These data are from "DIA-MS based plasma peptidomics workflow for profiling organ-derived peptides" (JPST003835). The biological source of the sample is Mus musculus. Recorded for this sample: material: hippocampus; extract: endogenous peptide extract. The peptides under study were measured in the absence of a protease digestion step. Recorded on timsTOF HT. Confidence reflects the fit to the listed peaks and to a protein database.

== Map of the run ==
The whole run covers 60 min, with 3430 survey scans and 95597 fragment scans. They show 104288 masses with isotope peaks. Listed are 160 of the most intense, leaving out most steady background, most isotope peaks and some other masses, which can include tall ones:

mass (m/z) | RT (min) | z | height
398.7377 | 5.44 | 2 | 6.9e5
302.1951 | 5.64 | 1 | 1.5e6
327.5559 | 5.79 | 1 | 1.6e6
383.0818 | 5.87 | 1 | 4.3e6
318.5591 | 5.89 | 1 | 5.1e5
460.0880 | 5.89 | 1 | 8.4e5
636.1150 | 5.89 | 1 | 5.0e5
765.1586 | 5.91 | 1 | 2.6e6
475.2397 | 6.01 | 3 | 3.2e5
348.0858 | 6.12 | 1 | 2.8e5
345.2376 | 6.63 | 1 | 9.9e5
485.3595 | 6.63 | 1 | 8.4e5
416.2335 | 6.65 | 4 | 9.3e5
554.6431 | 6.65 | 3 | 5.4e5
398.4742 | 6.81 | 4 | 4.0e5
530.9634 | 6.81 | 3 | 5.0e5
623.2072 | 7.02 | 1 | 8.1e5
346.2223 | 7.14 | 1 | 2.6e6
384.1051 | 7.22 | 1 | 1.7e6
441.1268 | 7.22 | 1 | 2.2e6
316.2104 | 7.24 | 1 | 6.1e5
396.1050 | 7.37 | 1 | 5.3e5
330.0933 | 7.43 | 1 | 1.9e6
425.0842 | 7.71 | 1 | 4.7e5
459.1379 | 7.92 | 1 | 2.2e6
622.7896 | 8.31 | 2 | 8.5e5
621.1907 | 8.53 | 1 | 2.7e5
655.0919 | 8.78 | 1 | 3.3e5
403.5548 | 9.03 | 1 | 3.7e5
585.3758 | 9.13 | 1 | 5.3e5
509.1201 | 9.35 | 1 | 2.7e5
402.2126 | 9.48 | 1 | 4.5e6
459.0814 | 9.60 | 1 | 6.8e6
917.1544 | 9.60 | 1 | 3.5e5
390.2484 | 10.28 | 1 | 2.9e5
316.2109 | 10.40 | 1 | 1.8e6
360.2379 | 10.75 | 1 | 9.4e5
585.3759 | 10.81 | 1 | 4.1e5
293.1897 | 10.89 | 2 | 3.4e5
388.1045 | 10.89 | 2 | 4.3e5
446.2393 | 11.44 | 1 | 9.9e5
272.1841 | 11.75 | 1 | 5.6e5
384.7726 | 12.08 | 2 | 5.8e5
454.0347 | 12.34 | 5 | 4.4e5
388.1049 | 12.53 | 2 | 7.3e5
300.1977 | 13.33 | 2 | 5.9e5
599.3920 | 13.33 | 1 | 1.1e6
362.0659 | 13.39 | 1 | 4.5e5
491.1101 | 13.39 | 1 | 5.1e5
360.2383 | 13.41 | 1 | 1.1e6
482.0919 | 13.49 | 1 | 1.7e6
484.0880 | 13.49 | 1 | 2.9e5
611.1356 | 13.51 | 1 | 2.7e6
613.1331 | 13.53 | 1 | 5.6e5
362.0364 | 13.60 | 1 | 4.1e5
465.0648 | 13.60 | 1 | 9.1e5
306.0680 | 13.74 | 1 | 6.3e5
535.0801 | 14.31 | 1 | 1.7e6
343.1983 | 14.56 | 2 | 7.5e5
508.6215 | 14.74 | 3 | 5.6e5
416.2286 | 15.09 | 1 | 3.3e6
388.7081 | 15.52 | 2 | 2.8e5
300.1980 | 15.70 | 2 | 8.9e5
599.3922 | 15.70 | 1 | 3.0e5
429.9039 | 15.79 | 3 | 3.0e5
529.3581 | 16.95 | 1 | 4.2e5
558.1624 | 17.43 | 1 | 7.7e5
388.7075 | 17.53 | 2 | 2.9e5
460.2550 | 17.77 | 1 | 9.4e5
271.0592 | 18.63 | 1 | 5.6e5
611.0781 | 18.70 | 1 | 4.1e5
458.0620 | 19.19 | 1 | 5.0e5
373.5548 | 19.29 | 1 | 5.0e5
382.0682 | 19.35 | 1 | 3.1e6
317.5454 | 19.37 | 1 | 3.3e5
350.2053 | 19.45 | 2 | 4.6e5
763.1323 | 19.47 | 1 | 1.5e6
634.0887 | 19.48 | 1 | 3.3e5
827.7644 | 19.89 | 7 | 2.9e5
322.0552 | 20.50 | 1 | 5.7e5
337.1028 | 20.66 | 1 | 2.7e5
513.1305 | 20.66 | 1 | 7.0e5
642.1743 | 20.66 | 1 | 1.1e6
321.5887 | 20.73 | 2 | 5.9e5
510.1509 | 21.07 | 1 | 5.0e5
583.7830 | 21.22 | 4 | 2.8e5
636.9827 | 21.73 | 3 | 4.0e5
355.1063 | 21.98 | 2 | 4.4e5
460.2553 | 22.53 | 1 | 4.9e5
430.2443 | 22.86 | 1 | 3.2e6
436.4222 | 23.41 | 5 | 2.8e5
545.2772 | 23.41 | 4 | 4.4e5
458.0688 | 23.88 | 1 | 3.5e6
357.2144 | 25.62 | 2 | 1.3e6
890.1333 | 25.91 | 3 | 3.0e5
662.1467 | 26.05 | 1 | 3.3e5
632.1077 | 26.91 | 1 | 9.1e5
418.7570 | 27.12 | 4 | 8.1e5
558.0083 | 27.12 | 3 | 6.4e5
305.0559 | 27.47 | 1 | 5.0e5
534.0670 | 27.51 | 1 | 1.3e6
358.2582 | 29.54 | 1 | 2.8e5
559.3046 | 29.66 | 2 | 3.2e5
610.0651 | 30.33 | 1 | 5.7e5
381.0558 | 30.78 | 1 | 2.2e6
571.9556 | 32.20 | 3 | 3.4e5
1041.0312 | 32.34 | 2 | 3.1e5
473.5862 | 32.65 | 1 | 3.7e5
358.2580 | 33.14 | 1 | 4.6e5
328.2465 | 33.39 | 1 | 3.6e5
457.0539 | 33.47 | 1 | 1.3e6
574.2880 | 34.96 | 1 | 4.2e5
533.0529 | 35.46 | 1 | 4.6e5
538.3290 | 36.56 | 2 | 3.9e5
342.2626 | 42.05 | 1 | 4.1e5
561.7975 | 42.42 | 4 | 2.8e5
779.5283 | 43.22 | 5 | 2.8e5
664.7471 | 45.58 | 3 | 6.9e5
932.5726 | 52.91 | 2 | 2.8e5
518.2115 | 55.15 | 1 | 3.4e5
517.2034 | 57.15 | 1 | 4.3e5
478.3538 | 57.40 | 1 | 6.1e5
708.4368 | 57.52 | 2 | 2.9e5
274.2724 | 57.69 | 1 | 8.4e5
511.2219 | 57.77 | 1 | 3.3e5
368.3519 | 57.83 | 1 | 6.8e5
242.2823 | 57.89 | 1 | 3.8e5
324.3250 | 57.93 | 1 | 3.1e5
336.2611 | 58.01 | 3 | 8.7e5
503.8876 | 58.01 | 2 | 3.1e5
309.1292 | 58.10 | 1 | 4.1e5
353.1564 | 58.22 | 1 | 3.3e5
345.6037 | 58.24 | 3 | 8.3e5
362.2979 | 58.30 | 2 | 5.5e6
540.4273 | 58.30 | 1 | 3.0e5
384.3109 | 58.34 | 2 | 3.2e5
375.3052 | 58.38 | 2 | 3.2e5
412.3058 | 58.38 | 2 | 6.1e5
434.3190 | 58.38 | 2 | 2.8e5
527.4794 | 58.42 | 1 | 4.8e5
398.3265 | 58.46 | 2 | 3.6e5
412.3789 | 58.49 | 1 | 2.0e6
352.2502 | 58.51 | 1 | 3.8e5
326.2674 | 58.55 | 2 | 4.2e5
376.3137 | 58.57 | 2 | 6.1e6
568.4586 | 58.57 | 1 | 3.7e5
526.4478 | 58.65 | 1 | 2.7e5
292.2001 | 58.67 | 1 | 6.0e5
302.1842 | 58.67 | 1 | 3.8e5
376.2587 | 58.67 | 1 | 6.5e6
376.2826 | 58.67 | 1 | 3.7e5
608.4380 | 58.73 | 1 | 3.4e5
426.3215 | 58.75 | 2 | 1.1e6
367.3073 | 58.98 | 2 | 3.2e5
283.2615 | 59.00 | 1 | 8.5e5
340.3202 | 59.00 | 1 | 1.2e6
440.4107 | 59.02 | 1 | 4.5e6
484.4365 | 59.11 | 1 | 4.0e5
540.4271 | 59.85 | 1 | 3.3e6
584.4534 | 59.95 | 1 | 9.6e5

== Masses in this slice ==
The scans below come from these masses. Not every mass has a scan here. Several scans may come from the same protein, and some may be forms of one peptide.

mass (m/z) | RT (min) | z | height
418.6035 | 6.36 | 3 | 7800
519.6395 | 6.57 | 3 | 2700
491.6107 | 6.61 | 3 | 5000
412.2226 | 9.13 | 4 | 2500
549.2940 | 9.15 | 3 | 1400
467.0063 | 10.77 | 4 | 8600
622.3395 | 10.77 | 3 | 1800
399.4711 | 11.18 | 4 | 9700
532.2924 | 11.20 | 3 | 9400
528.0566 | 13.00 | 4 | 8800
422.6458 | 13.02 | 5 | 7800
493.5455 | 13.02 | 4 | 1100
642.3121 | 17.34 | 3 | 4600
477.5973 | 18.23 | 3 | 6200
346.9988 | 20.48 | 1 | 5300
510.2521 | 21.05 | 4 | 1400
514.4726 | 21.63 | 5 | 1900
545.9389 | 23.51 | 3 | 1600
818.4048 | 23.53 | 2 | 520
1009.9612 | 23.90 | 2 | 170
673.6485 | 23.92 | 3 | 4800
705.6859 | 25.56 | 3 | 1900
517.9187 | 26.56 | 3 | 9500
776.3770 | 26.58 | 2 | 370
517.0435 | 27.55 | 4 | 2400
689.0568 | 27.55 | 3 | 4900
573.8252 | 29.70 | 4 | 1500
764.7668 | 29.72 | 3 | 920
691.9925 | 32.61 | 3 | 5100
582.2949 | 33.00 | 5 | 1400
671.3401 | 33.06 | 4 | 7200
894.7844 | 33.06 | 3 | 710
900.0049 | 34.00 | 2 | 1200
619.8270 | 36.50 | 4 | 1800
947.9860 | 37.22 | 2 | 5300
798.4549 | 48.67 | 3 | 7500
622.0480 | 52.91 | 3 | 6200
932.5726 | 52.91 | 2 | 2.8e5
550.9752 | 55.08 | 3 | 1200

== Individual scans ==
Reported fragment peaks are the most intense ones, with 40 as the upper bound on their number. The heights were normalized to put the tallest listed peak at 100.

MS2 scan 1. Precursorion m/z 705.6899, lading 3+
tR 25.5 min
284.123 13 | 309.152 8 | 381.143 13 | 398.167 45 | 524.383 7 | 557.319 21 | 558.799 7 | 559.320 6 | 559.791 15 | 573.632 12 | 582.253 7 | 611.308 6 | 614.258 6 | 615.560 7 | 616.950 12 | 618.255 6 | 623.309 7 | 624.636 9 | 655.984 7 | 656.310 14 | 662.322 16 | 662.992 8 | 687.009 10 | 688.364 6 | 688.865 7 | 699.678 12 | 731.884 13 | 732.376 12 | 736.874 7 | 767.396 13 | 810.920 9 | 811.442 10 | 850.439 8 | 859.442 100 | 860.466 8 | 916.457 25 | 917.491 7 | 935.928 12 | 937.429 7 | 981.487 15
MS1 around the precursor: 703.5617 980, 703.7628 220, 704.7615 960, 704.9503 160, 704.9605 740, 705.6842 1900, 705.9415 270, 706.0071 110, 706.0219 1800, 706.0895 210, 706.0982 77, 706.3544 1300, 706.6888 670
Annotated peaks: 557.32 (y10²⁺), 688.36 (y12²⁺), 731.88 (y13²⁺), 767.40 (y14²⁺), 810.92 (y15²⁺), 859.44 (y16²⁺), 916.46 (y17²⁺), 611.31 (y17³⁺), 284.12 (b3), 398.17 (b4), 582.25 (b6), 935.93 (b18²⁺), 850.44 (y16-H2O²⁺), 381.14 (b4-NH3), 699.68 (precursor-H2O³⁺), 688.87 (y12²⁺ isotope)
Likeliest peptide: GPENPSASFDGTPAREEKLL
Reliability: strong, 90%
From: Leucine zipper protein 2 (Luzp2, Q8BGY3)

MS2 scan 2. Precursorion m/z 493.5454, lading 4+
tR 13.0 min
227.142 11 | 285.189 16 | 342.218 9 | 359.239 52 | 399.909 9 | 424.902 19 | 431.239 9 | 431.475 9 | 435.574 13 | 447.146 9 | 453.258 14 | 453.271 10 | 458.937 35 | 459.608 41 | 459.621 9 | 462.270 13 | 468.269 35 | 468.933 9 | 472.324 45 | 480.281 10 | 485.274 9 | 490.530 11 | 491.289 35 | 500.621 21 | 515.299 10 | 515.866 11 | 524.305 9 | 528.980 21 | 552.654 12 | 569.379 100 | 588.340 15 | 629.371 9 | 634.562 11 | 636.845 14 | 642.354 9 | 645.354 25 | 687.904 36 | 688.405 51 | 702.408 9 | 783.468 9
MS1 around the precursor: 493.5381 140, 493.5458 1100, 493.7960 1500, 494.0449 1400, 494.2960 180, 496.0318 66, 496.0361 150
Annotated peaks: 359.24 (y3), 472.32 (y4), 569.38 (y5), 285.19 (y5²⁺), 588.34 (b9²⁺), 645.35 (b10²⁺), 468.27 (b11³⁺), 500.62 (b12³⁺), 342.22 (y3-NH3), 453.26 (b4-H2O), 636.85 (b10-NH3²⁺)
Likeliest peptide: SINRYERKKNLPLALR
Reliability: strong, 90%
From: Alpha-1,3/1,6-mannosyltransferase ALG2 (Alg2, Q9DBE8)

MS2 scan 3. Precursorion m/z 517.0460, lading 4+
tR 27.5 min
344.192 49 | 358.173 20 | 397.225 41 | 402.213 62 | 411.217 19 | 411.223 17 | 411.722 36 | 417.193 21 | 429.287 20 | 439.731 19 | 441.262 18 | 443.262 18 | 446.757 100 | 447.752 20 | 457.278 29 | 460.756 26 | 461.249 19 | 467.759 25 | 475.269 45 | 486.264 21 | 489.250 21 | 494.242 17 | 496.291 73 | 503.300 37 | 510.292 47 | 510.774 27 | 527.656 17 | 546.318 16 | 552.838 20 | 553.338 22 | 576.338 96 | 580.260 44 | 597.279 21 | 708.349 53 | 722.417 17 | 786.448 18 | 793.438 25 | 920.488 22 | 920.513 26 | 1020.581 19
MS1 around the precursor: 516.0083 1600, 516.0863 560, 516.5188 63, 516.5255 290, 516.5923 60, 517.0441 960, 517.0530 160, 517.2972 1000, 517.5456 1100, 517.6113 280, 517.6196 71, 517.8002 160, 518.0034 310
Annotated peaks: 576.34 (y6), 417.19 (b3), 580.26 (b4), 708.35 (b5), 411.22 (b6²⁺), 920.51 (b7), 460.76 (b7²⁺), 510.29 (b8²⁺), 402.21 (b6-H2O²⁺), 344.19 (internal GKSA)
Likeliest peptide: MREYKLVVLGSGGVGKSALT
Reliability: strong, 90%
From: Ras-related protein Rap-1A (Rap1a, P62835) (or a close relative)

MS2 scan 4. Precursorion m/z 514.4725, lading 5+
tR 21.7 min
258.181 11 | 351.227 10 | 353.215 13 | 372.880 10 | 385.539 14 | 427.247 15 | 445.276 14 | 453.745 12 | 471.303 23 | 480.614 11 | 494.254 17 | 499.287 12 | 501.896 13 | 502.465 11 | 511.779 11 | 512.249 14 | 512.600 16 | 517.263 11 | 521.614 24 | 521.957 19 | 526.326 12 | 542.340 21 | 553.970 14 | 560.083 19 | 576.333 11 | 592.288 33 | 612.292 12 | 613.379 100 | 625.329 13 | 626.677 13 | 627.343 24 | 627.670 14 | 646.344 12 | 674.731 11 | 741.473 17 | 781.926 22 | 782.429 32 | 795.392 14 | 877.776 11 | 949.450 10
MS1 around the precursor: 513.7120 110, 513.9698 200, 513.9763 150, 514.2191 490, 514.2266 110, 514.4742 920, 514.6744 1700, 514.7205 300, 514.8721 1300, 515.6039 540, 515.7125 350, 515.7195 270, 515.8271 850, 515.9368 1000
Annotated peaks: 471.30 (y4), 542.34 (y5), 613.38 (y6), 741.47 (y7), 781.93 (y13²⁺), 521.61 (y13³⁺), 592.29 (b5), 646.34 (y11-H2O²⁺), 512.25 (internal PREE), 782.43 (y13²⁺ isotope)
Likeliest peptide: KWYGGVSDIPREEYFKAAPRKA
Reliability: strong, 90%
From: Protein CREG2 (Creg2, Q8BGC9)

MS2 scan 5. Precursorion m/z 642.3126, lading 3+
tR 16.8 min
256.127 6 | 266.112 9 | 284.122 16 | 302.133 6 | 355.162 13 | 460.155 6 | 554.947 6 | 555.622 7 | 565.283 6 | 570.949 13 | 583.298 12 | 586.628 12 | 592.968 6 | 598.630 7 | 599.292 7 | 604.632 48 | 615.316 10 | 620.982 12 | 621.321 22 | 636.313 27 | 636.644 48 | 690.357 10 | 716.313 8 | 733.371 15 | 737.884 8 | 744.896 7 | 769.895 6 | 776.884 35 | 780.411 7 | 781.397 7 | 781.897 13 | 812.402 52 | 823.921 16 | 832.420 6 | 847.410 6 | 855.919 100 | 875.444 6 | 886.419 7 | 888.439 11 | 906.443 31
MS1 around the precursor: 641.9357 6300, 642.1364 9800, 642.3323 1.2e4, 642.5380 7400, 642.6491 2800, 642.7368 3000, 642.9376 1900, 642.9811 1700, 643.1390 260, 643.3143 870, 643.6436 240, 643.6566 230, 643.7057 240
Annotated peaks: 460.16 (y3), 716.31 (y5), 886.42 (y7), 621.32 (y10²⁺), 733.37 (y12²⁺), 776.88 (y13²⁺), 812.40 (y14²⁺), 855.92 (y15²⁺), 570.95 (y15³⁺), 906.44 (y16²⁺), 604.63 (y16³⁺), 302.13 (b3), 888.44 (b16²⁺), 823.92 (y15-CH4SO²⁺), 847.41 (y15-NH3²⁺), 284.12 (b3-H2O), 355.16 (b4-H2O), 620.98 (precursor-CH4SO³⁺), 636.31 (precursor-H2O³⁺), 636.64 (precursor-NH3³⁺)
Likeliest peptide: (+42.01)-ATSASSHLNKGIKQM(+15.99)YM
Reliability: moderate, 75%
Competing matches: (+42.01)-ATSASSHLNKGIKQMYM(+15.99), very weak, 20%
From: Glutamine synthetase (Glul, P15105)

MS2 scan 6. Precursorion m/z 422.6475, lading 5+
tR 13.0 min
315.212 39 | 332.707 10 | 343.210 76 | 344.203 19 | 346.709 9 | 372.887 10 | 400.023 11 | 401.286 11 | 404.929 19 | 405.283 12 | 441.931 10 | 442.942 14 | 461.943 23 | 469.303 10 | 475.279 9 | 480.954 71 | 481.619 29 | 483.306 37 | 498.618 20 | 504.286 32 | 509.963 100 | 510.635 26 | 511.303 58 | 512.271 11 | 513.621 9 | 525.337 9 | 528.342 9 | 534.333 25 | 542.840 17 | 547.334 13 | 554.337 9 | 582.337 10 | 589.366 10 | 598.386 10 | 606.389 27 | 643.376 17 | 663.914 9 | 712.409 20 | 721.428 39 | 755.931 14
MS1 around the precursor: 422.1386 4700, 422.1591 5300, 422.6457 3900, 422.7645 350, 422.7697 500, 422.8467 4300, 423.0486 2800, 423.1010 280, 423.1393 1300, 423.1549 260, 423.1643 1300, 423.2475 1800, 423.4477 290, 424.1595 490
Annotated peaks: 401.29 (y3), 606.39 (y10²⁺), 663.91 (y11²⁺), 442.94 (y11³⁺), 461.94 (y12³⁺), 480.95 (y13³⁺), 509.96 (y14³⁺), 343.21 (b3), 511.30 (b5), 582.34 (b6), 469.30 (y8-NH3²⁺), 712.41 (y13-NH3²⁺), 755.93 (y14-NH3²⁺), 315.21 (a3), 483.31 (a5)
Likeliest peptide: RSVPAASGGDKEAVARRLLR
Reliability: strong, 90%
From: Neurabin-2 (Ppp1r9b, Q6R891)

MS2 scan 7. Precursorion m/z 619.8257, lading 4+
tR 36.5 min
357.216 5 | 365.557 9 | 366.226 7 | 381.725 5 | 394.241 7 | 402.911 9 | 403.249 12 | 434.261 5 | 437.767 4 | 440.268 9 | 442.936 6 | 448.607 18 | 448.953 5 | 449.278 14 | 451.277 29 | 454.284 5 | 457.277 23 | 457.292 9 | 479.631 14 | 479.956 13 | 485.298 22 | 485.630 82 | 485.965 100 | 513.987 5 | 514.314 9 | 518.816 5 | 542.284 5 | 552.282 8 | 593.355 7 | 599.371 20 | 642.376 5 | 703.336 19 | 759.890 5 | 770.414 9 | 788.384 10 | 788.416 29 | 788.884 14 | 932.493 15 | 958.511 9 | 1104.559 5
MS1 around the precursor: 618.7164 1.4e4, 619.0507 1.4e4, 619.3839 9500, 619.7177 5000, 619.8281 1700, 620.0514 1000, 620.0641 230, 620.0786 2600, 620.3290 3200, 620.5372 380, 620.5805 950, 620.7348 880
Annotated peaks: 932.49 (y8), 552.28 (y10²⁺), 703.34 (y13²⁺), 759.89 (y14²⁺), 788.38 (y15²⁺), 788.42 (b8), 958.51 (b10), 770.41 (b8-H2O), 788.88 (y15²⁺ isotope)
Likeliest peptide: ASKTPVGFIGLGNMGNPMAKNLMK
Reliability: strong, 90%
From: 3-hydroxyisobutyrate dehydrogenase, mitochondrial (Hibadh, Q99L13)

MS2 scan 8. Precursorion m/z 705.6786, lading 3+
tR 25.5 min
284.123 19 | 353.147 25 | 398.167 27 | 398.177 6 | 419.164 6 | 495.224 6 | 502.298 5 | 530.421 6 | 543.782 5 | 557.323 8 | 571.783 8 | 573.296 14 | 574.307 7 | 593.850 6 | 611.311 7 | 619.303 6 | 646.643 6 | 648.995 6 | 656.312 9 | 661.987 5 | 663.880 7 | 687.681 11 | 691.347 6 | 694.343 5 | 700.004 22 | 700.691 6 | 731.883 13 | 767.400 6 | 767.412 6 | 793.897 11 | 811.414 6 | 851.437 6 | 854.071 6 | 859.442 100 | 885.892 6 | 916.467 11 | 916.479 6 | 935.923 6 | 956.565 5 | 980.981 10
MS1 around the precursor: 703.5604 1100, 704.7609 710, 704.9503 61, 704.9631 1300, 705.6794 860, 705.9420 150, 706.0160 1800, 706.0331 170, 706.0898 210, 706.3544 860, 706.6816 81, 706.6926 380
Same precursor as scan 1 and at about the same time. Recurring here: that scan's b4, b18²⁺, y10²⁺, y13²⁺, y14²⁺, y16²⁺, y17²⁺ and y17³⁺.
Annotated peaks: 557.32 (y10²⁺), 731.88 (y13²⁺), 767.40 (y14²⁺), 859.44 (y16²⁺), 916.47 (y17²⁺), 611.31 (y17³⁺), 980.98 (y18²⁺), 284.12 (b3), 398.17 (b4), 495.22 (b5), 935.92 (b18²⁺), 700.00 (precursor-NH3³⁺)
Likeliest peptide: GPENPSASFDGTPAREEKLL
Reliability: strong, 90%
From: Leucine zipper protein 2 (Luzp2, Q8BGY3)

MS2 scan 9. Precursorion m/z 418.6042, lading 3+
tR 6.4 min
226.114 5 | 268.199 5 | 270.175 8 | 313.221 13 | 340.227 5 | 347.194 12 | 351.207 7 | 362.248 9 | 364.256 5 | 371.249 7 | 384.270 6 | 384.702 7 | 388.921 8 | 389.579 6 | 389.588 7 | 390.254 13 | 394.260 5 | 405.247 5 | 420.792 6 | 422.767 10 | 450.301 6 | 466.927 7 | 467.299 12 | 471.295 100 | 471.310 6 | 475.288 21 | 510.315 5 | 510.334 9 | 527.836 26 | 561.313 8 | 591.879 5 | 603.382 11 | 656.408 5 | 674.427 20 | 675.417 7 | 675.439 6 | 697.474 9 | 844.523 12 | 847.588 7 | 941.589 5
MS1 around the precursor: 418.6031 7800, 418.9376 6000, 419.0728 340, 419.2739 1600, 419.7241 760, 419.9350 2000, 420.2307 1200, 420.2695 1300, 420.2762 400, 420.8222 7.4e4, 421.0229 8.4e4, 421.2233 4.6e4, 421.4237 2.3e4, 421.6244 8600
Annotated peaks: 347.19 (y3), 475.29 (y4), 603.38 (y5), 674.43 (y6), 394.26 (y7²⁺), 844.52 (y8), 422.77 (y8²⁺), 941.59 (y9), 471.30 (y9²⁺), 527.84 (y10²⁺), 591.88 (y11²⁺), 313.22 (b3), 467.30 (b5), 390.25 (b8²⁺), 656.41 (y6-H2O)
Likeliest peptide: AKLPGIAKKKAE
Reliability: very strong, 99%
From: Reticulon-3 (Rtn3, Q9ES97)

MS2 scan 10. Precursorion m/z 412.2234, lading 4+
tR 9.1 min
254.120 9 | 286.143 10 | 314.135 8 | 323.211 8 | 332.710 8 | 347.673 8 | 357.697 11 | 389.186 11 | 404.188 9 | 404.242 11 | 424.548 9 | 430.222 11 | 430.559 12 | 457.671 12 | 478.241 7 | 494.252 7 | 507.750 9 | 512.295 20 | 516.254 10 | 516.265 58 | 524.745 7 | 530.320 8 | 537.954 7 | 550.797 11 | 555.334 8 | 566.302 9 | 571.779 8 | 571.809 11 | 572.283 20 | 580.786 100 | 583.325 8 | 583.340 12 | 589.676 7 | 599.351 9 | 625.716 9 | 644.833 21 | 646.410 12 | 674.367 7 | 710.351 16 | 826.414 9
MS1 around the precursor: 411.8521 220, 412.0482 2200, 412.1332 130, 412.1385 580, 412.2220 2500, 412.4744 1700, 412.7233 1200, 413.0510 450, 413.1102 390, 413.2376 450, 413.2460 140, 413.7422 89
Annotated peaks: 357.70 (y6²⁺), 516.27 (y9²⁺), 580.79 (y10²⁺), 644.83 (y11²⁺), 430.22 (y11³⁺), 710.35 (y12²⁺), 512.30 (y4-NH3), 583.33 (y5-NH3), 826.41 (y7-NH3), 507.75 (y9-NH3²⁺), 571.78 (y10-H2O²⁺), 389.19 (internal MKE), 430.56 (y11³⁺ isotope)
Likeliest peptide: LLMKESTENAPRTR
Reliability: strong, 90%
From: Pro-neuropeptide Y (Npy, P57774)

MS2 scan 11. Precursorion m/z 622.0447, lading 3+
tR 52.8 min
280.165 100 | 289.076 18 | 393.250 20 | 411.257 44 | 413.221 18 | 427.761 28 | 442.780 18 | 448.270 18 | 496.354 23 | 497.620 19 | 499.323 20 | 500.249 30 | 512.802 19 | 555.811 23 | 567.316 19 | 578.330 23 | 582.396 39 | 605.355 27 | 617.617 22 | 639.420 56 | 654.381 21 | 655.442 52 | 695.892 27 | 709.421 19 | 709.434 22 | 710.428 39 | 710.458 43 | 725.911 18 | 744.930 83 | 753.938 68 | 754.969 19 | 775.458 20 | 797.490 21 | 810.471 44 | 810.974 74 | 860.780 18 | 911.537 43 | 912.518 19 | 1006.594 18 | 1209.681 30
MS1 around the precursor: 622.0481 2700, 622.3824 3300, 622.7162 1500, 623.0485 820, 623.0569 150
Annotated peaks: 655.44 (y6), 582.40 (b6), 639.42 (b7), 710.46 (b8), 797.49 (b9), 427.76 (b10²⁺), 911.54 (b11), 512.80 (b12²⁺), 1209.68 (b14), 605.36 (b14²⁺), 710.43 (b16²⁺), 753.94 (b17²⁺), 810.47 (b18²⁺), 1006.59 (b12-H2O), 744.93 (b17-H2O²⁺), 810.97 (b18²⁺ isotope)
Likeliest peptide: AKVAVLGASGGIGQPLSLLL
Reliability: very strong, 99%
From: Malate dehydrogenase, mitochondrial (Mdh2, P08249)

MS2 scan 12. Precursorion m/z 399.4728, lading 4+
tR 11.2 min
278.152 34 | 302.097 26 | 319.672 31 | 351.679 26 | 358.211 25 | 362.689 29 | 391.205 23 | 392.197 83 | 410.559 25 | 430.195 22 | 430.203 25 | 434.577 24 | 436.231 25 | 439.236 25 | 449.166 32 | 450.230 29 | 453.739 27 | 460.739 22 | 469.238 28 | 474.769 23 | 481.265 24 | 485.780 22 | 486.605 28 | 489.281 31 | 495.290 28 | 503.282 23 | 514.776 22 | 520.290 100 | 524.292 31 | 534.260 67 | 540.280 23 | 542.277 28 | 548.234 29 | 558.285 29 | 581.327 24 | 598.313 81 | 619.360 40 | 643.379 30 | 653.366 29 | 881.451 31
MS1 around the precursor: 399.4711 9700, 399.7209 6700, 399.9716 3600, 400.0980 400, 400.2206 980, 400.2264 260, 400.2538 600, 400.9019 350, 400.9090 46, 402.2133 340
Annotated peaks: 278.15 (y2), 392.20 (y3), 520.29 (y4), 619.36 (y5), 881.45 (y7), 534.26 (y9²⁺), 598.31 (y10²⁺), 302.10 (internal GED), 430.20 (internal KGED), 449.17 (internal GEDF), 489.28 (internal FVKN)
Likeliest peptide: ASIKKGEDFVKNMK
Reliability: very strong, 99%
From: Malate dehydrogenase, mitochondrial (Mdh2, P08249)

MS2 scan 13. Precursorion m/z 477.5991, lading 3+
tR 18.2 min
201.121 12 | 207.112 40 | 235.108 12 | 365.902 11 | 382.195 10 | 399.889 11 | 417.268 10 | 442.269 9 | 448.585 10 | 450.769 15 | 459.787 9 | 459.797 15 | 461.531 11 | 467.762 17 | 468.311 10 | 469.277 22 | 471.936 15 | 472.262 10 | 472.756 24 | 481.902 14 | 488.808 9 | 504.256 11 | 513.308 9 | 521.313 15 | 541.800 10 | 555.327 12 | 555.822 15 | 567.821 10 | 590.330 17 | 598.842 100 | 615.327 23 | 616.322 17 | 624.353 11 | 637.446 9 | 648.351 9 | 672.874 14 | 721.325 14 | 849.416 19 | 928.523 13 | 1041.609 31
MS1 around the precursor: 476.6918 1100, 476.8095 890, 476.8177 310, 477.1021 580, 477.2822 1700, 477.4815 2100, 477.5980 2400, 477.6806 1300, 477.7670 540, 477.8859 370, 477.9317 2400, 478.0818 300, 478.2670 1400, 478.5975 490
Annotated peaks: 469.28 (y4), 555.33 (y9²⁺), 598.84 (y10²⁺), 448.59 (y11³⁺), 235.11 (b2), 721.33 (b6), 849.42 (b7), 488.81 (y8-H2O²⁺), 590.33 (y10-NH3²⁺), 472.76 (b8-H2O²⁺), 207.11 (a2)
Likeliest peptide: SFSDRQKISLLH
Reliability: strong, 90%
From: Alpha-1,3/1,6-mannosyltransferase ALG2 (Alg2, Q9DBE8)

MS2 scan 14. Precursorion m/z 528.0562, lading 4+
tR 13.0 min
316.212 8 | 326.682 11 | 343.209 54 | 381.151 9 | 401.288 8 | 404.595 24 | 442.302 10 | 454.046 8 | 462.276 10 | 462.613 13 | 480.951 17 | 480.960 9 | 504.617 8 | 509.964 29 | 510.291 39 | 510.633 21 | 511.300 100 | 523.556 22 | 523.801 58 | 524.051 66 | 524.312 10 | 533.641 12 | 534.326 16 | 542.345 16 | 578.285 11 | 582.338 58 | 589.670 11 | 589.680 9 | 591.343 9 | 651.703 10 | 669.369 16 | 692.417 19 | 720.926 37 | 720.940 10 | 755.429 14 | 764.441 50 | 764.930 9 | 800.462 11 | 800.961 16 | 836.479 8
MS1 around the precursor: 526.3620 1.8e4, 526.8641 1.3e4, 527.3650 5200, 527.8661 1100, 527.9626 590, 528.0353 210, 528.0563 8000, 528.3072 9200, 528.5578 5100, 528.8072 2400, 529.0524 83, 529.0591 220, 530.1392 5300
Same neutral mass as scan 6, in a different charge state and at about the same time. Shared peaks include scan 6's b3, b5, b6, y3, y13³⁺ and y14³⁺.
Annotated peaks: 401.29 (y3), 442.30 (y7²⁺), 542.35 (y9²⁺), 404.60 (y10³⁺), 692.42 (y12²⁺), 720.93 (y13²⁺), 480.95 (y13³⁺), 764.44 (y14²⁺), 509.96 (y14³⁺), 533.64 (y15³⁺), 589.67 (y17³⁺), 651.70 (y19³⁺), 343.21 (b3), 511.30 (b5), 582.34 (b6), 669.37 (b7), 578.29 (b12²⁺), 755.43 (y14-H2O²⁺), 523.56 (precursor-H2O⁴⁺), 523.80 (precursor-NH3⁴⁺), 524.05 (precursor-NH3⁴⁺ isotope)
Likeliest peptide: RSVPAASGGDKEAVARRLLR
Reliability: very strong, 99%
From: Neurabin-2 (Ppp1r9b, Q6R891)

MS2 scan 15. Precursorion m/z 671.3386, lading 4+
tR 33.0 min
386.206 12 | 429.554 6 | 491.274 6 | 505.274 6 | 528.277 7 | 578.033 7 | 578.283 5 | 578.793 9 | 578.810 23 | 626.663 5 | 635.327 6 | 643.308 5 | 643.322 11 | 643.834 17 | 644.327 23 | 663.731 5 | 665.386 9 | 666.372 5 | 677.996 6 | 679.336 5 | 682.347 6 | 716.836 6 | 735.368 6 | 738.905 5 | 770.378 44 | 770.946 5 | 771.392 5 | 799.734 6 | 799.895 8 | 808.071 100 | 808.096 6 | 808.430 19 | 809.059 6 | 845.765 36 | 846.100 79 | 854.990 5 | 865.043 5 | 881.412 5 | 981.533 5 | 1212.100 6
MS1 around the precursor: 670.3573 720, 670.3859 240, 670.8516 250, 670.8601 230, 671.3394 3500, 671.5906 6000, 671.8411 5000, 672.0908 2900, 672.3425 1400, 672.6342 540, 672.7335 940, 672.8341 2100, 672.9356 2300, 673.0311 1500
Annotated peaks: 808.43 (y6), 505.27 (b9²⁺), 578.81 (b10²⁺), 386.21 (b10³⁺), 643.32 (b11²⁺), 735.37 (b13²⁺), 799.90 (b14²⁺), 881.41 (b15²⁺), 770.38 (b19³⁺), 808.07 (b20³⁺), 845.77 (b21³⁺), 846.10 (b21³⁺ isotope)
Likeliest peptide: QRAKVAMSHFEPSEYIRYDLLE
Reliability: strong, 90%
From: Aconitate hydratase, mitochondrial (Aco2, Q99KI0)

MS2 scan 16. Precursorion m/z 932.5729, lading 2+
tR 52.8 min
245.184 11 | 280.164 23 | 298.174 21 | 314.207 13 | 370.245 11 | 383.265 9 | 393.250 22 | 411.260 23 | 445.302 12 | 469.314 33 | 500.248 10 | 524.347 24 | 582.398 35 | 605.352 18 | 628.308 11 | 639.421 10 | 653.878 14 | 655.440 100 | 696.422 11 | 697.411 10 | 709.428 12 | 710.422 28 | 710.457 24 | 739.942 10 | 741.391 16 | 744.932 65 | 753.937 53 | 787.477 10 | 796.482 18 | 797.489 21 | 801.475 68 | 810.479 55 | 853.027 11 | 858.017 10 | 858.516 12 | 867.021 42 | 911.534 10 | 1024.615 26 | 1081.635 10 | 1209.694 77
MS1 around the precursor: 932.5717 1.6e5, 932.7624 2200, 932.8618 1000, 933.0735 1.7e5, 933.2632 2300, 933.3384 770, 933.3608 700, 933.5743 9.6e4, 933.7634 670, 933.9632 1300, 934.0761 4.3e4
Same neutral mass as scan 11, in a different charge state and at about the same time. Shared peaks include scan 11's b9, b11, b14, b14²⁺, b16²⁺, b17²⁺, b18²⁺ and y6.
Annotated peaks: 245.18 (y2), 445.30 (y4), 655.44 (y6), 370.25 (b4), 469.31 (b5), 582.40 (b6), 639.42 (b7), 710.46 (b8), 797.49 (b9), 911.53 (b11), 1024.62 (b12), 1081.64 (b13), 1209.69 (b14), 605.35 (b14²⁺), 653.88 (b15²⁺), 710.42 (b16²⁺), 753.94 (b17²⁺), 810.48 (b18²⁺), 867.02 (b19²⁺), 744.93 (b17-H2O²⁺), 801.48 (b18-H2O²⁺), 858.02 (b19-H2O²⁺), 280.16 (internal PLS-H2O), 298.17 (internal PLS), 314.21 (internal LSL), 383.27 (internal VAVL), 411.26 (internal PLSL), 524.35 (internal PLSLL), 858.52 (b19-H2O²⁺ isotope)
Likeliest peptide: AKVAVLGASGGIGQPLSLLL
Reliability: very strong, 99%
From: Malate dehydrogenase, mitochondrial (Mdh2, P08249)

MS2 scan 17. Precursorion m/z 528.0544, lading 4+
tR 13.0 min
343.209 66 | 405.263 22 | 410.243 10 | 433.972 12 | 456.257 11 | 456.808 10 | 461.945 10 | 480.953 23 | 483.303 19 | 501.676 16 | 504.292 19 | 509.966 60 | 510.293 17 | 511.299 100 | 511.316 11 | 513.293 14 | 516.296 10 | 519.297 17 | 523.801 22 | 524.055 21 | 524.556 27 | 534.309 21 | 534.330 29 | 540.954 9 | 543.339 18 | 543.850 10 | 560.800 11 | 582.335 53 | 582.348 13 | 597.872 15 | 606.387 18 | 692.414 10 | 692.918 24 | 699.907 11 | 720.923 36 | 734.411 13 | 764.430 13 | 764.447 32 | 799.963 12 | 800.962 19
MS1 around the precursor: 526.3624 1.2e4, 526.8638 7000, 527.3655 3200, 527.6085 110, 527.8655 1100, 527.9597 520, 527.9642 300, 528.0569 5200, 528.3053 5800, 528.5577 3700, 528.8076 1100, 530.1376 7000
Same precursor as scan 14 and at about the same time. The peaks in common include that scan's b3, b5, b6, y12²⁺, y13²⁺, y13³⁺, y14²⁺ and y14³⁺.
Annotated peaks: 606.39 (y10²⁺), 692.41 (y12²⁺), 461.95 (y12³⁺), 720.92 (y13²⁺), 480.95 (y13³⁺), 764.45 (y14²⁺), 509.97 (y14³⁺), 799.96 (y15²⁺), 343.21 (b3), 511.30 (b5), 582.34 (b6), 597.87 (y10-NH3²⁺), 483.30 (a5), 523.80 (precursor-NH3⁴⁺), 524.06 (precursor-NH3⁴⁺ isotope)
Likeliest peptide: RSVPAASGGDKEAVARRLLR
Reliability: strong, 90%
From: Neurabin-2 (Ppp1r9b, Q6R891)

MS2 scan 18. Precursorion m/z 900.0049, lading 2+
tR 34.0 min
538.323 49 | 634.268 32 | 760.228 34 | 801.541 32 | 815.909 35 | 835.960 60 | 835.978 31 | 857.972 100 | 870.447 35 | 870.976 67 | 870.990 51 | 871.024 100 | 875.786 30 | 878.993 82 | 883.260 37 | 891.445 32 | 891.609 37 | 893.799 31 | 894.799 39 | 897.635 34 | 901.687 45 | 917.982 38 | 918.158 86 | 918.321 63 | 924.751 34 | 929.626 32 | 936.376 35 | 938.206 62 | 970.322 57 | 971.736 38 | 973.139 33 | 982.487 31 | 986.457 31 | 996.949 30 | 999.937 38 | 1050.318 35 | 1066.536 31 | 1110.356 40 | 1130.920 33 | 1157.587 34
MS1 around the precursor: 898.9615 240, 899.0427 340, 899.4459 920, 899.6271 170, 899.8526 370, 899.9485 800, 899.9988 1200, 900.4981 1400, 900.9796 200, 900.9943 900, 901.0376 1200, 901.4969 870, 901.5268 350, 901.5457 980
Annotated peaks: none
Likeliest peptide: unassigned

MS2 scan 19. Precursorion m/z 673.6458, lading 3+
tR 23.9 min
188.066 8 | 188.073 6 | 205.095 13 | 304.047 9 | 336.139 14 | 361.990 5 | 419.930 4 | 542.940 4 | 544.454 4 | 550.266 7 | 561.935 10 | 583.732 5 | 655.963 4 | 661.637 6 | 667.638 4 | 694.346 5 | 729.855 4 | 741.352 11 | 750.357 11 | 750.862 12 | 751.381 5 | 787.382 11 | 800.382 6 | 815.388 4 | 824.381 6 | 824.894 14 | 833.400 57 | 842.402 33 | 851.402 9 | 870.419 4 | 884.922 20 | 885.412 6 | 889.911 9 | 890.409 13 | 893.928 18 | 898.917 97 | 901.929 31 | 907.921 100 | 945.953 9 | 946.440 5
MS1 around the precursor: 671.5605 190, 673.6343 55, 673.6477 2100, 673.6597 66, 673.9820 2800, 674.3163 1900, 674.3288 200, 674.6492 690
Annotated peaks: 205.10 (y1), 336.14 (y2), 694.35 (y11²⁺), 729.86 (y12²⁺), 851.40 (y14²⁺), 901.93 (y15²⁺), 885.41 (b8), 750.36 (b13²⁺), 842.40 (b15²⁺), 907.92 (b16²⁺), 741.35 (b13-H2O²⁺), 833.40 (b15-H2O²⁺), 898.92 (b16-H2O²⁺), 667.64 (precursor-H2O³⁺), 750.86 (b13²⁺ isotope)
Likeliest peptide: ESTENAPRTRLEDPSMW
Reliability: very strong, 99%
From: Pro-neuropeptide Y (Npy, P57774)

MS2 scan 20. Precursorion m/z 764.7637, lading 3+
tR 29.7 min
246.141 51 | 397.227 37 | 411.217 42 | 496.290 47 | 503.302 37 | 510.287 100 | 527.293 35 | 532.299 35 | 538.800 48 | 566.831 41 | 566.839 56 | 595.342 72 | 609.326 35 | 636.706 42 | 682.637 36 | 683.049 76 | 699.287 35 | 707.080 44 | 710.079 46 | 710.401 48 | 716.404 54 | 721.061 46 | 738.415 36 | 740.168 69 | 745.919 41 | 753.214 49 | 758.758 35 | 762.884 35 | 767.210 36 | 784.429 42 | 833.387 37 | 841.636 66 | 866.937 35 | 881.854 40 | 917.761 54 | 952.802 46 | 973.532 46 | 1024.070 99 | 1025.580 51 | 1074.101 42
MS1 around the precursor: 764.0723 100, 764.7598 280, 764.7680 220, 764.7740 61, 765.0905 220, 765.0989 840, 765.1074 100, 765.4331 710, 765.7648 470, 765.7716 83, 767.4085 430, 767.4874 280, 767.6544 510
Annotated peaks: 246.14 (y2), 411.22 (b6²⁺), 510.29 (b8²⁺), 566.83 (b9²⁺), 595.34 (b10²⁺), 973.53 (b19²⁺), 1024.07 (b20²⁺), 758.76 (precursor-H2O³⁺)
Likeliest peptide: MREYKLVVLGSGGVGKSALTVQ
Reliability: strong, 90%
From: Ras-related protein Rap-1A (Rap1a, P62835) (or a close relative)

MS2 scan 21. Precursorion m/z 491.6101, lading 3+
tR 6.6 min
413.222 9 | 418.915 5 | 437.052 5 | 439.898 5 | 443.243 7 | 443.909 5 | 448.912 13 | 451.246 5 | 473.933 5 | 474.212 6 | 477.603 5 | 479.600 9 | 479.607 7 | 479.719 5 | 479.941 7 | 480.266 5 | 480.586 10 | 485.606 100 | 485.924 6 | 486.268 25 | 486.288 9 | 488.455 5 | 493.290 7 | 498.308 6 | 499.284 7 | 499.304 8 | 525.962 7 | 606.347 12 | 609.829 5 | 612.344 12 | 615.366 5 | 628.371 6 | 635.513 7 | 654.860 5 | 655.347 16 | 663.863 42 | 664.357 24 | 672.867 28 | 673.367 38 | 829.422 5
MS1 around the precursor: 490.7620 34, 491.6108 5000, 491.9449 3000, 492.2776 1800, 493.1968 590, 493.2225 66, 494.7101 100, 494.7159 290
Annotated peaks: 498.31 (b4), 612.34 (b5), 606.35 (b10²⁺), 663.86 (b11²⁺), 615.37 (y5-H2O), 654.86 (b11-H2O²⁺), 655.35 (b11-NH3²⁺), 485.61 (precursor-H2O³⁺)
Likeliest peptide: RVLENLDRSKDK
Reliability: strong, 85%
Competing matches: none of these, very weak, 15%
From: BRI3-binding protein (Bri3bp, Q8BXV2)

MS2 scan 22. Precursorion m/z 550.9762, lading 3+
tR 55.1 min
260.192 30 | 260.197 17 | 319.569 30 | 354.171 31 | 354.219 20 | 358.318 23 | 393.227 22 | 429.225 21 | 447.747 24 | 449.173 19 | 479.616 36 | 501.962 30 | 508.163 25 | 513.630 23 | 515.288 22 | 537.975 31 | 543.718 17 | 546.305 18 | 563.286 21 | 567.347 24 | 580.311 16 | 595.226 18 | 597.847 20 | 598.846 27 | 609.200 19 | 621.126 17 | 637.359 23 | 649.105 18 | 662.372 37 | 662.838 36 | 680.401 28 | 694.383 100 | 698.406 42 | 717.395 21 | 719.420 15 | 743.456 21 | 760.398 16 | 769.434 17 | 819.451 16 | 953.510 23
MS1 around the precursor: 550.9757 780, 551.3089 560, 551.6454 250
Annotated peaks: 260.20 (y2), 694.38 (y6), 953.51 (y8), 597.85 (y10²⁺), 662.37 (y11²⁺), 769.43 (y13²⁺), 698.41 (b6), 680.40 (b6-H2O)
Likeliest peptide: (+42.01)-ATLEKLMKAFESLK
Reliability: strong, 90%
From: Huntingtin (Htt, P42859)

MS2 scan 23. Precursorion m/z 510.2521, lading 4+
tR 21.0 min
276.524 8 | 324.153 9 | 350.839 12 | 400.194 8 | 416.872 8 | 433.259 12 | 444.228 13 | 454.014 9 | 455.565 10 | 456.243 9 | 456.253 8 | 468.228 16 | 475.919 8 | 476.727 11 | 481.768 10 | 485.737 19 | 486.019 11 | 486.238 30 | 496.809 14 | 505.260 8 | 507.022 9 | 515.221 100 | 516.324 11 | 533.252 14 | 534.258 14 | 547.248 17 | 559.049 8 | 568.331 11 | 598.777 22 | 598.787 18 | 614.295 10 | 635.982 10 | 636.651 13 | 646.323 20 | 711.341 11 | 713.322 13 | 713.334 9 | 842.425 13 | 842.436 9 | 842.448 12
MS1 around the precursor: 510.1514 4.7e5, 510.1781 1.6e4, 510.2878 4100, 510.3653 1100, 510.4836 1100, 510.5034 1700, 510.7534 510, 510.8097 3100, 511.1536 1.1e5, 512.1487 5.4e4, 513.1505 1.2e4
Annotated peaks: 547.25 (y4), 646.32 (y5), 842.44 (y7), 486.24 (y8²⁺), 400.19 (b4), 515.22 (b5), 713.32 (b7), 485.74 (b9²⁺), 324.15 (b9³⁺), 534.26 (b10²⁺), 598.78 (b11²⁺), 476.73 (b9-H2O²⁺), 456.24 (internal PTKE), 711.34 (internal PVVHYD)
Likeliest peptide: ERGGDPTKEPEPVVHYDI
Reliability: strong, 90%
From: NADH dehydrogenase [ubiquinone] 1 beta subcomplex subunit 8, mitochondrial (Ndufb8, Q9D6J5)

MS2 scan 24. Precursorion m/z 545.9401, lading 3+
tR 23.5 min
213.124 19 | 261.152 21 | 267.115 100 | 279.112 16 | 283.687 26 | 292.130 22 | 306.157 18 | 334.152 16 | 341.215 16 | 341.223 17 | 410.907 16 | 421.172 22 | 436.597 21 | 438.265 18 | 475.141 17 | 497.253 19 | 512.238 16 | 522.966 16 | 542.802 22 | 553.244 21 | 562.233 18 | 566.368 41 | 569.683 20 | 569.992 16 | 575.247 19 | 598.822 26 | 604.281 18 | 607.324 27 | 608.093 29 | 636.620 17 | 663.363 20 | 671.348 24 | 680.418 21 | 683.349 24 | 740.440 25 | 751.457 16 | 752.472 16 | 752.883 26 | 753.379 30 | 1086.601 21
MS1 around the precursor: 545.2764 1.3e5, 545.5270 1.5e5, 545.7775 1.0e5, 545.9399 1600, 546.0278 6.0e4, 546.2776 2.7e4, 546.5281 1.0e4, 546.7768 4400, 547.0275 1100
Annotated peaks: 341.22 (y3), 566.37 (y5), 283.69 (y5²⁺), 680.42 (y6), 751.46 (y7), 542.80 (y9²⁺), 607.32 (y10²⁺), 671.35 (y11²⁺), 752.88 (y12²⁺), 267.12 (a2), 421.17 (internal YQE), 753.38 (y12²⁺ isotope)
Likeliest peptide: MYQEFWANPKPKP
Reliability: very strong, 99%
From: HIG1 domain family member 1A, mitochondrial (Higd1a, Q9JLR9)

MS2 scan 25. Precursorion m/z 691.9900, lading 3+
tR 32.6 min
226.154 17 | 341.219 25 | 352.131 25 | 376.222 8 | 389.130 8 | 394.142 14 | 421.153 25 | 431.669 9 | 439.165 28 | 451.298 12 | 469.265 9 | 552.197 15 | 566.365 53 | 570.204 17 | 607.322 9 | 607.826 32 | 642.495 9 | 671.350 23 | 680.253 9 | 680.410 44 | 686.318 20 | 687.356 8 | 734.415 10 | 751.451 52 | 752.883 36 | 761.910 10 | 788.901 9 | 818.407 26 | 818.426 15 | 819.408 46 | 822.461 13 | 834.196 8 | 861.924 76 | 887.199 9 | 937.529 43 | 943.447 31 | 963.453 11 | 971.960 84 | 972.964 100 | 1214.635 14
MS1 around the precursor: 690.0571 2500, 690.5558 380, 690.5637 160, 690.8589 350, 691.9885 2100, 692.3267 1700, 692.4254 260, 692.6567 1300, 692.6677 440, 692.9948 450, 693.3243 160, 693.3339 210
Against scan 24, the neutral mass is about 438.15 Da heavier. Shared peaks include that scan's y3, y5, y6, y7, y10²⁺, y11²⁺ and y12²⁺.
Annotated peaks: 341.22 (y3), 566.37 (y5), 680.41 (y6), 751.45 (y7), 376.22 (y7²⁺), 937.53 (y8), 469.27 (y8²⁺), 607.32 (y10²⁺), 671.35 (y11²⁺), 752.88 (y12²⁺), 818.41 (y13²⁺), 861.92 (y14²⁺), 943.45 (y15²⁺), 971.96 (y16²⁺), 352.13 (b3), 439.17 (b4), 570.20 (b5), 226.15 (y2-H2O), 734.42 (y7-NH3), 963.45 (y16-NH3²⁺), 421.15 (b4-H2O), 552.20 (b5-H2O), 686.32 (precursor-NH3³⁺)
Likeliest peptide: MGYSMYQEFWANPKPKP
Reliability: very strong, 99%
From: HIG1 domain family member 1A, mitochondrial (Higd1a, Q9JLR9)

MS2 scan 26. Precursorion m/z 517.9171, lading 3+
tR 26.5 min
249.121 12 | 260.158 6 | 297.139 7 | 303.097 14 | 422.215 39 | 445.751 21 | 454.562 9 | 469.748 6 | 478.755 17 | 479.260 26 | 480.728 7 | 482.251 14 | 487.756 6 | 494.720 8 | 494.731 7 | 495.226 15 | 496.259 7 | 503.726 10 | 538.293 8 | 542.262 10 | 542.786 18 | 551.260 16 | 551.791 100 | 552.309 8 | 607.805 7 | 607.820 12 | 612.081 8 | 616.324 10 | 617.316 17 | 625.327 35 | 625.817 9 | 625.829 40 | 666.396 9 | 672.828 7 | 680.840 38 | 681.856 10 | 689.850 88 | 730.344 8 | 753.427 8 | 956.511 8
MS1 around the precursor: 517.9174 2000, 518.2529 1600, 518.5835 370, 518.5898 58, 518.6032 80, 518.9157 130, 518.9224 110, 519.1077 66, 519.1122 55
Annotated peaks: 260.16 (y2), 666.40 (y5), 753.43 (y6), 445.75 (y7²⁺), 551.79 (y9²⁺), 625.33 (y10²⁺), 689.85 (y11²⁺), 303.10 (b2), 542.79 (y9-H2O²⁺), 616.32 (y10-H2O²⁺), 680.84 (y11-H2O²⁺), 625.83 (y10²⁺ isotope)
Likeliest peptide: (+42.01)-MEFPDHSRHLLQ
Reliability: very strong, 99%
From: Zinc finger and BTB domain-containing protein 18 (Zbtb18, Q9WUK6)

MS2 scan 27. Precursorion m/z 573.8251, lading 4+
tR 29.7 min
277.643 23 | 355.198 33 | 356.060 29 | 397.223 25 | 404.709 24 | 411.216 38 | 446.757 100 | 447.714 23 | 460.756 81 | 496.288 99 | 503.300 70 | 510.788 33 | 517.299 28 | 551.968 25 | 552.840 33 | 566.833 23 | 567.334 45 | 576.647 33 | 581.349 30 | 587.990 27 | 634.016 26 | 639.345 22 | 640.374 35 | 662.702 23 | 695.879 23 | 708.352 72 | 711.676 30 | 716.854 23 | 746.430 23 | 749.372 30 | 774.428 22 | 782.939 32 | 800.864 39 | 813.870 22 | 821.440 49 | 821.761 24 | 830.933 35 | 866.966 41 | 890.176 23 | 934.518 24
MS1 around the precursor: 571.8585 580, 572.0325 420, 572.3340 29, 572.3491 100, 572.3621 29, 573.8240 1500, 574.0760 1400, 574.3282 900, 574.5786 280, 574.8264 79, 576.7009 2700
Relative to scan 3, the neutral mass is about 227.12 Da heavier. Recurring here: scan 3's b5, b6²⁺ and b7²⁺.
Annotated peaks: 746.43 (y7), 708.35 (b5), 821.44 (b6), 411.22 (b6²⁺), 460.76 (b7²⁺), 566.83 (b9²⁺), 397.22 (b10³⁺), 695.88 (b13²⁺), 587.99 (b17³⁺)
Likeliest peptide: MREYKLVVLGSGGVGKSALTVQ
Reliability: strong, 90%
From: Ras-related protein Rap-1A (Rap1a, P62835) (or a close relative)

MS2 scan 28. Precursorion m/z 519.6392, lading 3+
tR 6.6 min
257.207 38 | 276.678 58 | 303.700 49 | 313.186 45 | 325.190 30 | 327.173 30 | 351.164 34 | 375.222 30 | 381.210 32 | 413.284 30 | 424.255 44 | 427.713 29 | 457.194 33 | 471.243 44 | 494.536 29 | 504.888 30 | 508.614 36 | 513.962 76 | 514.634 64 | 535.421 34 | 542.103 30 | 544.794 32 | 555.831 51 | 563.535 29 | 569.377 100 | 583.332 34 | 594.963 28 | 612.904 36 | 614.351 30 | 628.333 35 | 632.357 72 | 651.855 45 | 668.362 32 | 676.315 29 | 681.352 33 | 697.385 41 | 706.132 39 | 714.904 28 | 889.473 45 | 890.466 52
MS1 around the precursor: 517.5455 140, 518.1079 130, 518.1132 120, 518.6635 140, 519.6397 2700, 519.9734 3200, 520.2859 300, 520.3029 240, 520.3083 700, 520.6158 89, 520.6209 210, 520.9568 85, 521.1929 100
Annotated peaks: 375.22 (y3), 632.36 (y5), 889.47 (y7), 714.90 (y12²⁺), 569.38 (b5), 614.35 (y5-H2O), 276.68 (b5-NH3²⁺), 583.33 (b10-NH3²⁺), 697.39 (b12-NH3²⁺), 513.96 (precursor-NH3³⁺), 313.19 (internal VNV)
Likeliest peptide: KKVNVVEQEKIDK
Reliability: strong, 90%
From: Alpha-enolase (Eno1, P17182)

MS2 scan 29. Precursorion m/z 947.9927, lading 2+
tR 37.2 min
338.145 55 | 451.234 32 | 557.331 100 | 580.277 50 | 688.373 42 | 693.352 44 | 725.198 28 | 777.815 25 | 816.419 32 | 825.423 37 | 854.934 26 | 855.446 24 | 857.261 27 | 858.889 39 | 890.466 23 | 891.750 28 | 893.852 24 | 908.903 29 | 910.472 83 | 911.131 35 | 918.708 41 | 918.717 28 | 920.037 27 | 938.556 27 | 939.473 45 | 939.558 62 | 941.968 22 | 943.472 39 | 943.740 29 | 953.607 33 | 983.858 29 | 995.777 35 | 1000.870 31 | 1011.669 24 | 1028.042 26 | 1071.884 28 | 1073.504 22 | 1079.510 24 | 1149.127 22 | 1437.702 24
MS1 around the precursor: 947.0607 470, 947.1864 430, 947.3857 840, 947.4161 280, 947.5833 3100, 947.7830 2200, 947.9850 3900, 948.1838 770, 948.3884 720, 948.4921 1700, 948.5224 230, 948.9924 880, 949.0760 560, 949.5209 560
Annotated peaks: 557.33 (y6), 688.37 (y7), 338.15 (b3), 451.23 (b4), 580.28 (b5), 693.35 (b6), 1079.51 (b10), 825.42 (b15²⁺), 910.47 (b17²⁺), 816.42 (b15-H2O²⁺), 939.47 (precursor-NH3²⁺)
Likeliest peptide: (+42.01)-ASHLELNNGTKMPTLGLG
Reliability: very strong, 99%
From: Aldo-keto reductase family 1 member B1 (Akr1b1, P45376)

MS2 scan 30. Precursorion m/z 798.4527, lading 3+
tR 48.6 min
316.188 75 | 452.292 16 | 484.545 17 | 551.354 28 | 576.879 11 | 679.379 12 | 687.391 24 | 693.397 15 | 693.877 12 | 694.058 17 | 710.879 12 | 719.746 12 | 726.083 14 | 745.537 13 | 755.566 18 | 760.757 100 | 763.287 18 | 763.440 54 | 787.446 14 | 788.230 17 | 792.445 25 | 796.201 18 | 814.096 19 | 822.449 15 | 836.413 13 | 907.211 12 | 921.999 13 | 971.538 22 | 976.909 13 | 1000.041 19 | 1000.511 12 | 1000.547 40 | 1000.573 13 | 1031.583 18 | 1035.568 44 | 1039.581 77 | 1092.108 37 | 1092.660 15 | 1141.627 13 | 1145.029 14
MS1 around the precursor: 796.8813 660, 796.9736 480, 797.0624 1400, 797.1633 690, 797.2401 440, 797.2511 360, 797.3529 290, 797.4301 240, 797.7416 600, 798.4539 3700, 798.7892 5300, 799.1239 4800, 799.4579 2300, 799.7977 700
Annotated peaks: 316.19 (y3), 922.00 (y18²⁺), 971.54 (y19²⁺), 1000.04 (y20²⁺), 1035.57 (y21²⁺), 1092.11 (y22²⁺), 760.76 (y23³⁺), 452.29 (b5), 551.35 (b6), 1039.58 (b21²⁺), 792.45 (precursor-H2O³⁺), 1000.55 (y20²⁺ isotope)
Likeliest peptide: LPLAGVFSLRAPGRAWAGLGSPLS
Reliability: strong, 90%
From: Tuberoinfundibular peptide of 39 residues (Pth2, Q91W27)

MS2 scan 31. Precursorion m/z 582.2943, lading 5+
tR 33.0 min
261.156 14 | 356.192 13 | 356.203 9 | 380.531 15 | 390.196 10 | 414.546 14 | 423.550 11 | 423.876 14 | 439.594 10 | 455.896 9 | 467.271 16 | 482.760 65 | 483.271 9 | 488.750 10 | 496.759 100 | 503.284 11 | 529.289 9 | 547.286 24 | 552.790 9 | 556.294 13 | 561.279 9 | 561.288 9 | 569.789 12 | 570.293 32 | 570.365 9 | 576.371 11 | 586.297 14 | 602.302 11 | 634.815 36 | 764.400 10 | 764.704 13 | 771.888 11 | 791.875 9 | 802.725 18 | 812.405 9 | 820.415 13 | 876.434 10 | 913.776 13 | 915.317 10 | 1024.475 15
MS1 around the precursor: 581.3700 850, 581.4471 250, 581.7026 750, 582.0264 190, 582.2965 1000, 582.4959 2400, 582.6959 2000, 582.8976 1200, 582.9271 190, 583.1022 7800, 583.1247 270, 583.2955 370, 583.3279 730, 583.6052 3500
Annotated peaks: 261.16 (y2), 390.20 (y3), 503.28 (y4), 771.89 (y12²⁺), 820.42 (y13²⁺), 547.29 (y13³⁺), 467.27 (b4), 496.76 (b9²⁺), 570.29 (b10²⁺), 380.53 (b10³⁺), 634.82 (b11²⁺), 423.55 (b11³⁺), 455.90 (b12³⁺), 764.70 (b19³⁺), 876.43 (y7-H2O), 561.29 (b10-H2O²⁺)
Likeliest peptide: (-17.03)-QRAKVAMSHFEPSEYIRYDLLEKN
Reliability: strong, 90%
From: Aconitate hydratase, mitochondrial (Aco2, Q99KI0)

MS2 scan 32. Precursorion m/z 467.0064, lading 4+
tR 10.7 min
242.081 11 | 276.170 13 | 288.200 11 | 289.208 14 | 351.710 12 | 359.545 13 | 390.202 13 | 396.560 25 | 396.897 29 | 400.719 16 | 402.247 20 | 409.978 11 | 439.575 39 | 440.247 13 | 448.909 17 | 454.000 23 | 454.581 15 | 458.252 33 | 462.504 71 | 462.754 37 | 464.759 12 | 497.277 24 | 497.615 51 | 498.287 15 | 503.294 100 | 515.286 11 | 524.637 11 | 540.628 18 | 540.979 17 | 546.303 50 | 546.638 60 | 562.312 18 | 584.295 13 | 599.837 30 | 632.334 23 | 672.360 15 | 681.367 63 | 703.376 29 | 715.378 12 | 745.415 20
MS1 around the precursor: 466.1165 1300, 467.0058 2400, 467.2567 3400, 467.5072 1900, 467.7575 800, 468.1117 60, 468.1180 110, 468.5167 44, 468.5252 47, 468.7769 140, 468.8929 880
Annotated peaks: 288.20 (y2), 402.25 (y3), 503.29 (y4), 632.33 (y5), 703.38 (y6), 400.72 (y7²⁺), 464.76 (y8²⁺), 599.84 (y10²⁺), 681.37 (y11²⁺), 454.58 (y11³⁺), 745.42 (y12²⁺), 497.28 (y12³⁺), 546.30 (y13³⁺), 409.98 (y13⁴⁺), 672.36 (y11-H2O²⁺), 462.50 (precursor-H2O⁴⁺), 462.75 (precursor-NH3⁴⁺), 276.17 (internal FK), 562.31 (internal KYNR), 546.64 (y13³⁺ isotope)
Likeliest peptide: EVFKYNRKPAETNLR
Reliability: very strong, 99%
From: Glutamine synthetase (Glul, P15105)

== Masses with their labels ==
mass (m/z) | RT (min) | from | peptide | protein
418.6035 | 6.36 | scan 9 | AKLPGIAKKKAE | Rtn3
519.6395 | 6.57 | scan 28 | KKVNVVEQEKIDK | Eno1
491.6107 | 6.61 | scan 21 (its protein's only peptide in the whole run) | RVLENLDRSKDK | Bri3bp (rests on one peptide)
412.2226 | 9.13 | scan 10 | LLMKESTENAPRTR | Npy
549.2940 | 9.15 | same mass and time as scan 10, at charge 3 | LLMKESTENAPRTR | Npy
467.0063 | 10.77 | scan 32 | EVFKYNRKPAETNLR | Glul
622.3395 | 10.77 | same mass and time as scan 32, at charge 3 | EVFKYNRKPAETNLR | Glul
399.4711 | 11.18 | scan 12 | ASIKKGEDFVKNMK | Mdh2
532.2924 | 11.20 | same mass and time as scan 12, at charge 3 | ASIKKGEDFVKNMK | Mdh2
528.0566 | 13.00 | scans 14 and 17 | RSVPAASGGDKEAVARRLLR | Ppp1r9b
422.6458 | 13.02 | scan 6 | RSVPAASGGDKEAVARRLLR | Ppp1r9b
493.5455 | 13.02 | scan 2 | SINRYERKKNLPLALR | Alg2
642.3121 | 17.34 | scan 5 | (+42.01)-ATSASSHLNKGIKQM(+15.99)YM (site uncertain) | Glul
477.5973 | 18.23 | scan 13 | SFSDRQKISLLH | Alg2
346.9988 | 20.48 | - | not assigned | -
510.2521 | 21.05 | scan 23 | ERGGDPTKEPEPVVHYDI | Ndufb8
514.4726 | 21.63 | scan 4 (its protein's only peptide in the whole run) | KWYGGVSDIPREEYFKAAPRKA | Creg2 (rests on one peptide)
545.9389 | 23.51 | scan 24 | MYQEFWANPKPKP | Higd1a
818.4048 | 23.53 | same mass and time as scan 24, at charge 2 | MYQEFWANPKPKP | Higd1a
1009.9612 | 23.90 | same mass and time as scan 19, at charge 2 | ESTENAPRTRLEDPSMW | Npy
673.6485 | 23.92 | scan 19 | ESTENAPRTRLEDPSMW | Npy
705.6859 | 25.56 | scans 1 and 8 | GPENPSASFDGTPAREEKLL | Luzp2
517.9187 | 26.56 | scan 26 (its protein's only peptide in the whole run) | (+42.01)-MEFPDHSRHLLQ | Zbtb18 (rests on one peptide)
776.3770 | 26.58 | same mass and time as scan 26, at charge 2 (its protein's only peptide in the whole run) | (+42.01)-MEFPDHSRHLLQ | Zbtb18 (rests on one peptide)
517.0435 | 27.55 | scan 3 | MREYKLVVLGSGGVGKSALT | Rap1a (or a close relative)
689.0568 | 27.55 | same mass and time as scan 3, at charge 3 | MREYKLVVLGSGGVGKSALT | Rap1a (or a close relative)
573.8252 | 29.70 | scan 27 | MREYKLVVLGSGGVGKSALTVQ | Rap1a (or a close relative)
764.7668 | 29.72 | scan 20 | MREYKLVVLGSGGVGKSALTVQ | Rap1a (or a close relative)
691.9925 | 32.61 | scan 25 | MGYSMYQEFWANPKPKP | Higd1a
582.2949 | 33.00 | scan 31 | (-17.03)-QRAKVAMSHFEPSEYIRYDLLEKN | Aco2
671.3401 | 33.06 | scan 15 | QRAKVAMSHFEPSEYIRYDLLE | Aco2
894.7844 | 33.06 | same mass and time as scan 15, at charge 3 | QRAKVAMSHFEPSEYIRYDLLE | Aco2
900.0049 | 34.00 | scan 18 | not assigned | -
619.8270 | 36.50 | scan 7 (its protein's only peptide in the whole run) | ASKTPVGFIGLGNMGNPMAKNLMK | Hibadh (rests on one peptide)
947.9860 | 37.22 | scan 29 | (+42.01)-ASHLELNNGTKMPTLGLG | Akr1b1
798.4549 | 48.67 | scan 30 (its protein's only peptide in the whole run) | LPLAGVFSLRAPGRAWAGLGSPLS | Pth2 (rests on one peptide)
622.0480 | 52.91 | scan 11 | AKVAVLGASGGIGQPLSLLL | Mdh2
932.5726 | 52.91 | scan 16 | AKVAVLGASGGIGQPLSLLL | Mdh2
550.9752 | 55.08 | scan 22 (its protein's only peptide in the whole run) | (+42.01)-ATLEKLMKAFESLK | Htt (rests on one peptide)

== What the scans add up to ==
- Scans 2 and 13: 2 peptides of Alpha-1,3/1,6-mannosyltransferase ALG2 (Alg2, Q9DBE8). These scans cover residues 230-245 and 302-313 of its 415 residues.
- Scans 3, 20 and 27: 2 peptides of Ras-related protein Rap-1A (Rap1a, P62835). These scans cover residues 1-22 of its 184 residues. Each could also come from a close relative.
- Scans 5 and 32: 2 peptides of Glutamine synthetase (Glul, P15105). These scans cover residues 2-18 and 100-114 of its 373 residues.
- Scans 10 and 19: 2 peptides of Pro-neuropeptide Y (Npy, P57774). These scans cover residues 77-97 of its 97 residues.
- Scans 11, 12 and 16: 2 peptides of Malate dehydrogenase, mitochondrial (Mdh2, P08249). These scans cover residues 25-44 and 325-338 of its 338 residues.
- Scans 15 and 31: 2 peptides of Aconitate hydratase, mitochondrial (Aco2, Q99KI0). These scans cover residues 28-51 of its 780 residues.
- Scans 24 and 25: 2 peptides of HIG1 domain family member 1A, mitochondrial (Higd1a, Q9JLR9). These scans cover residues 79-95 of its 95 residues.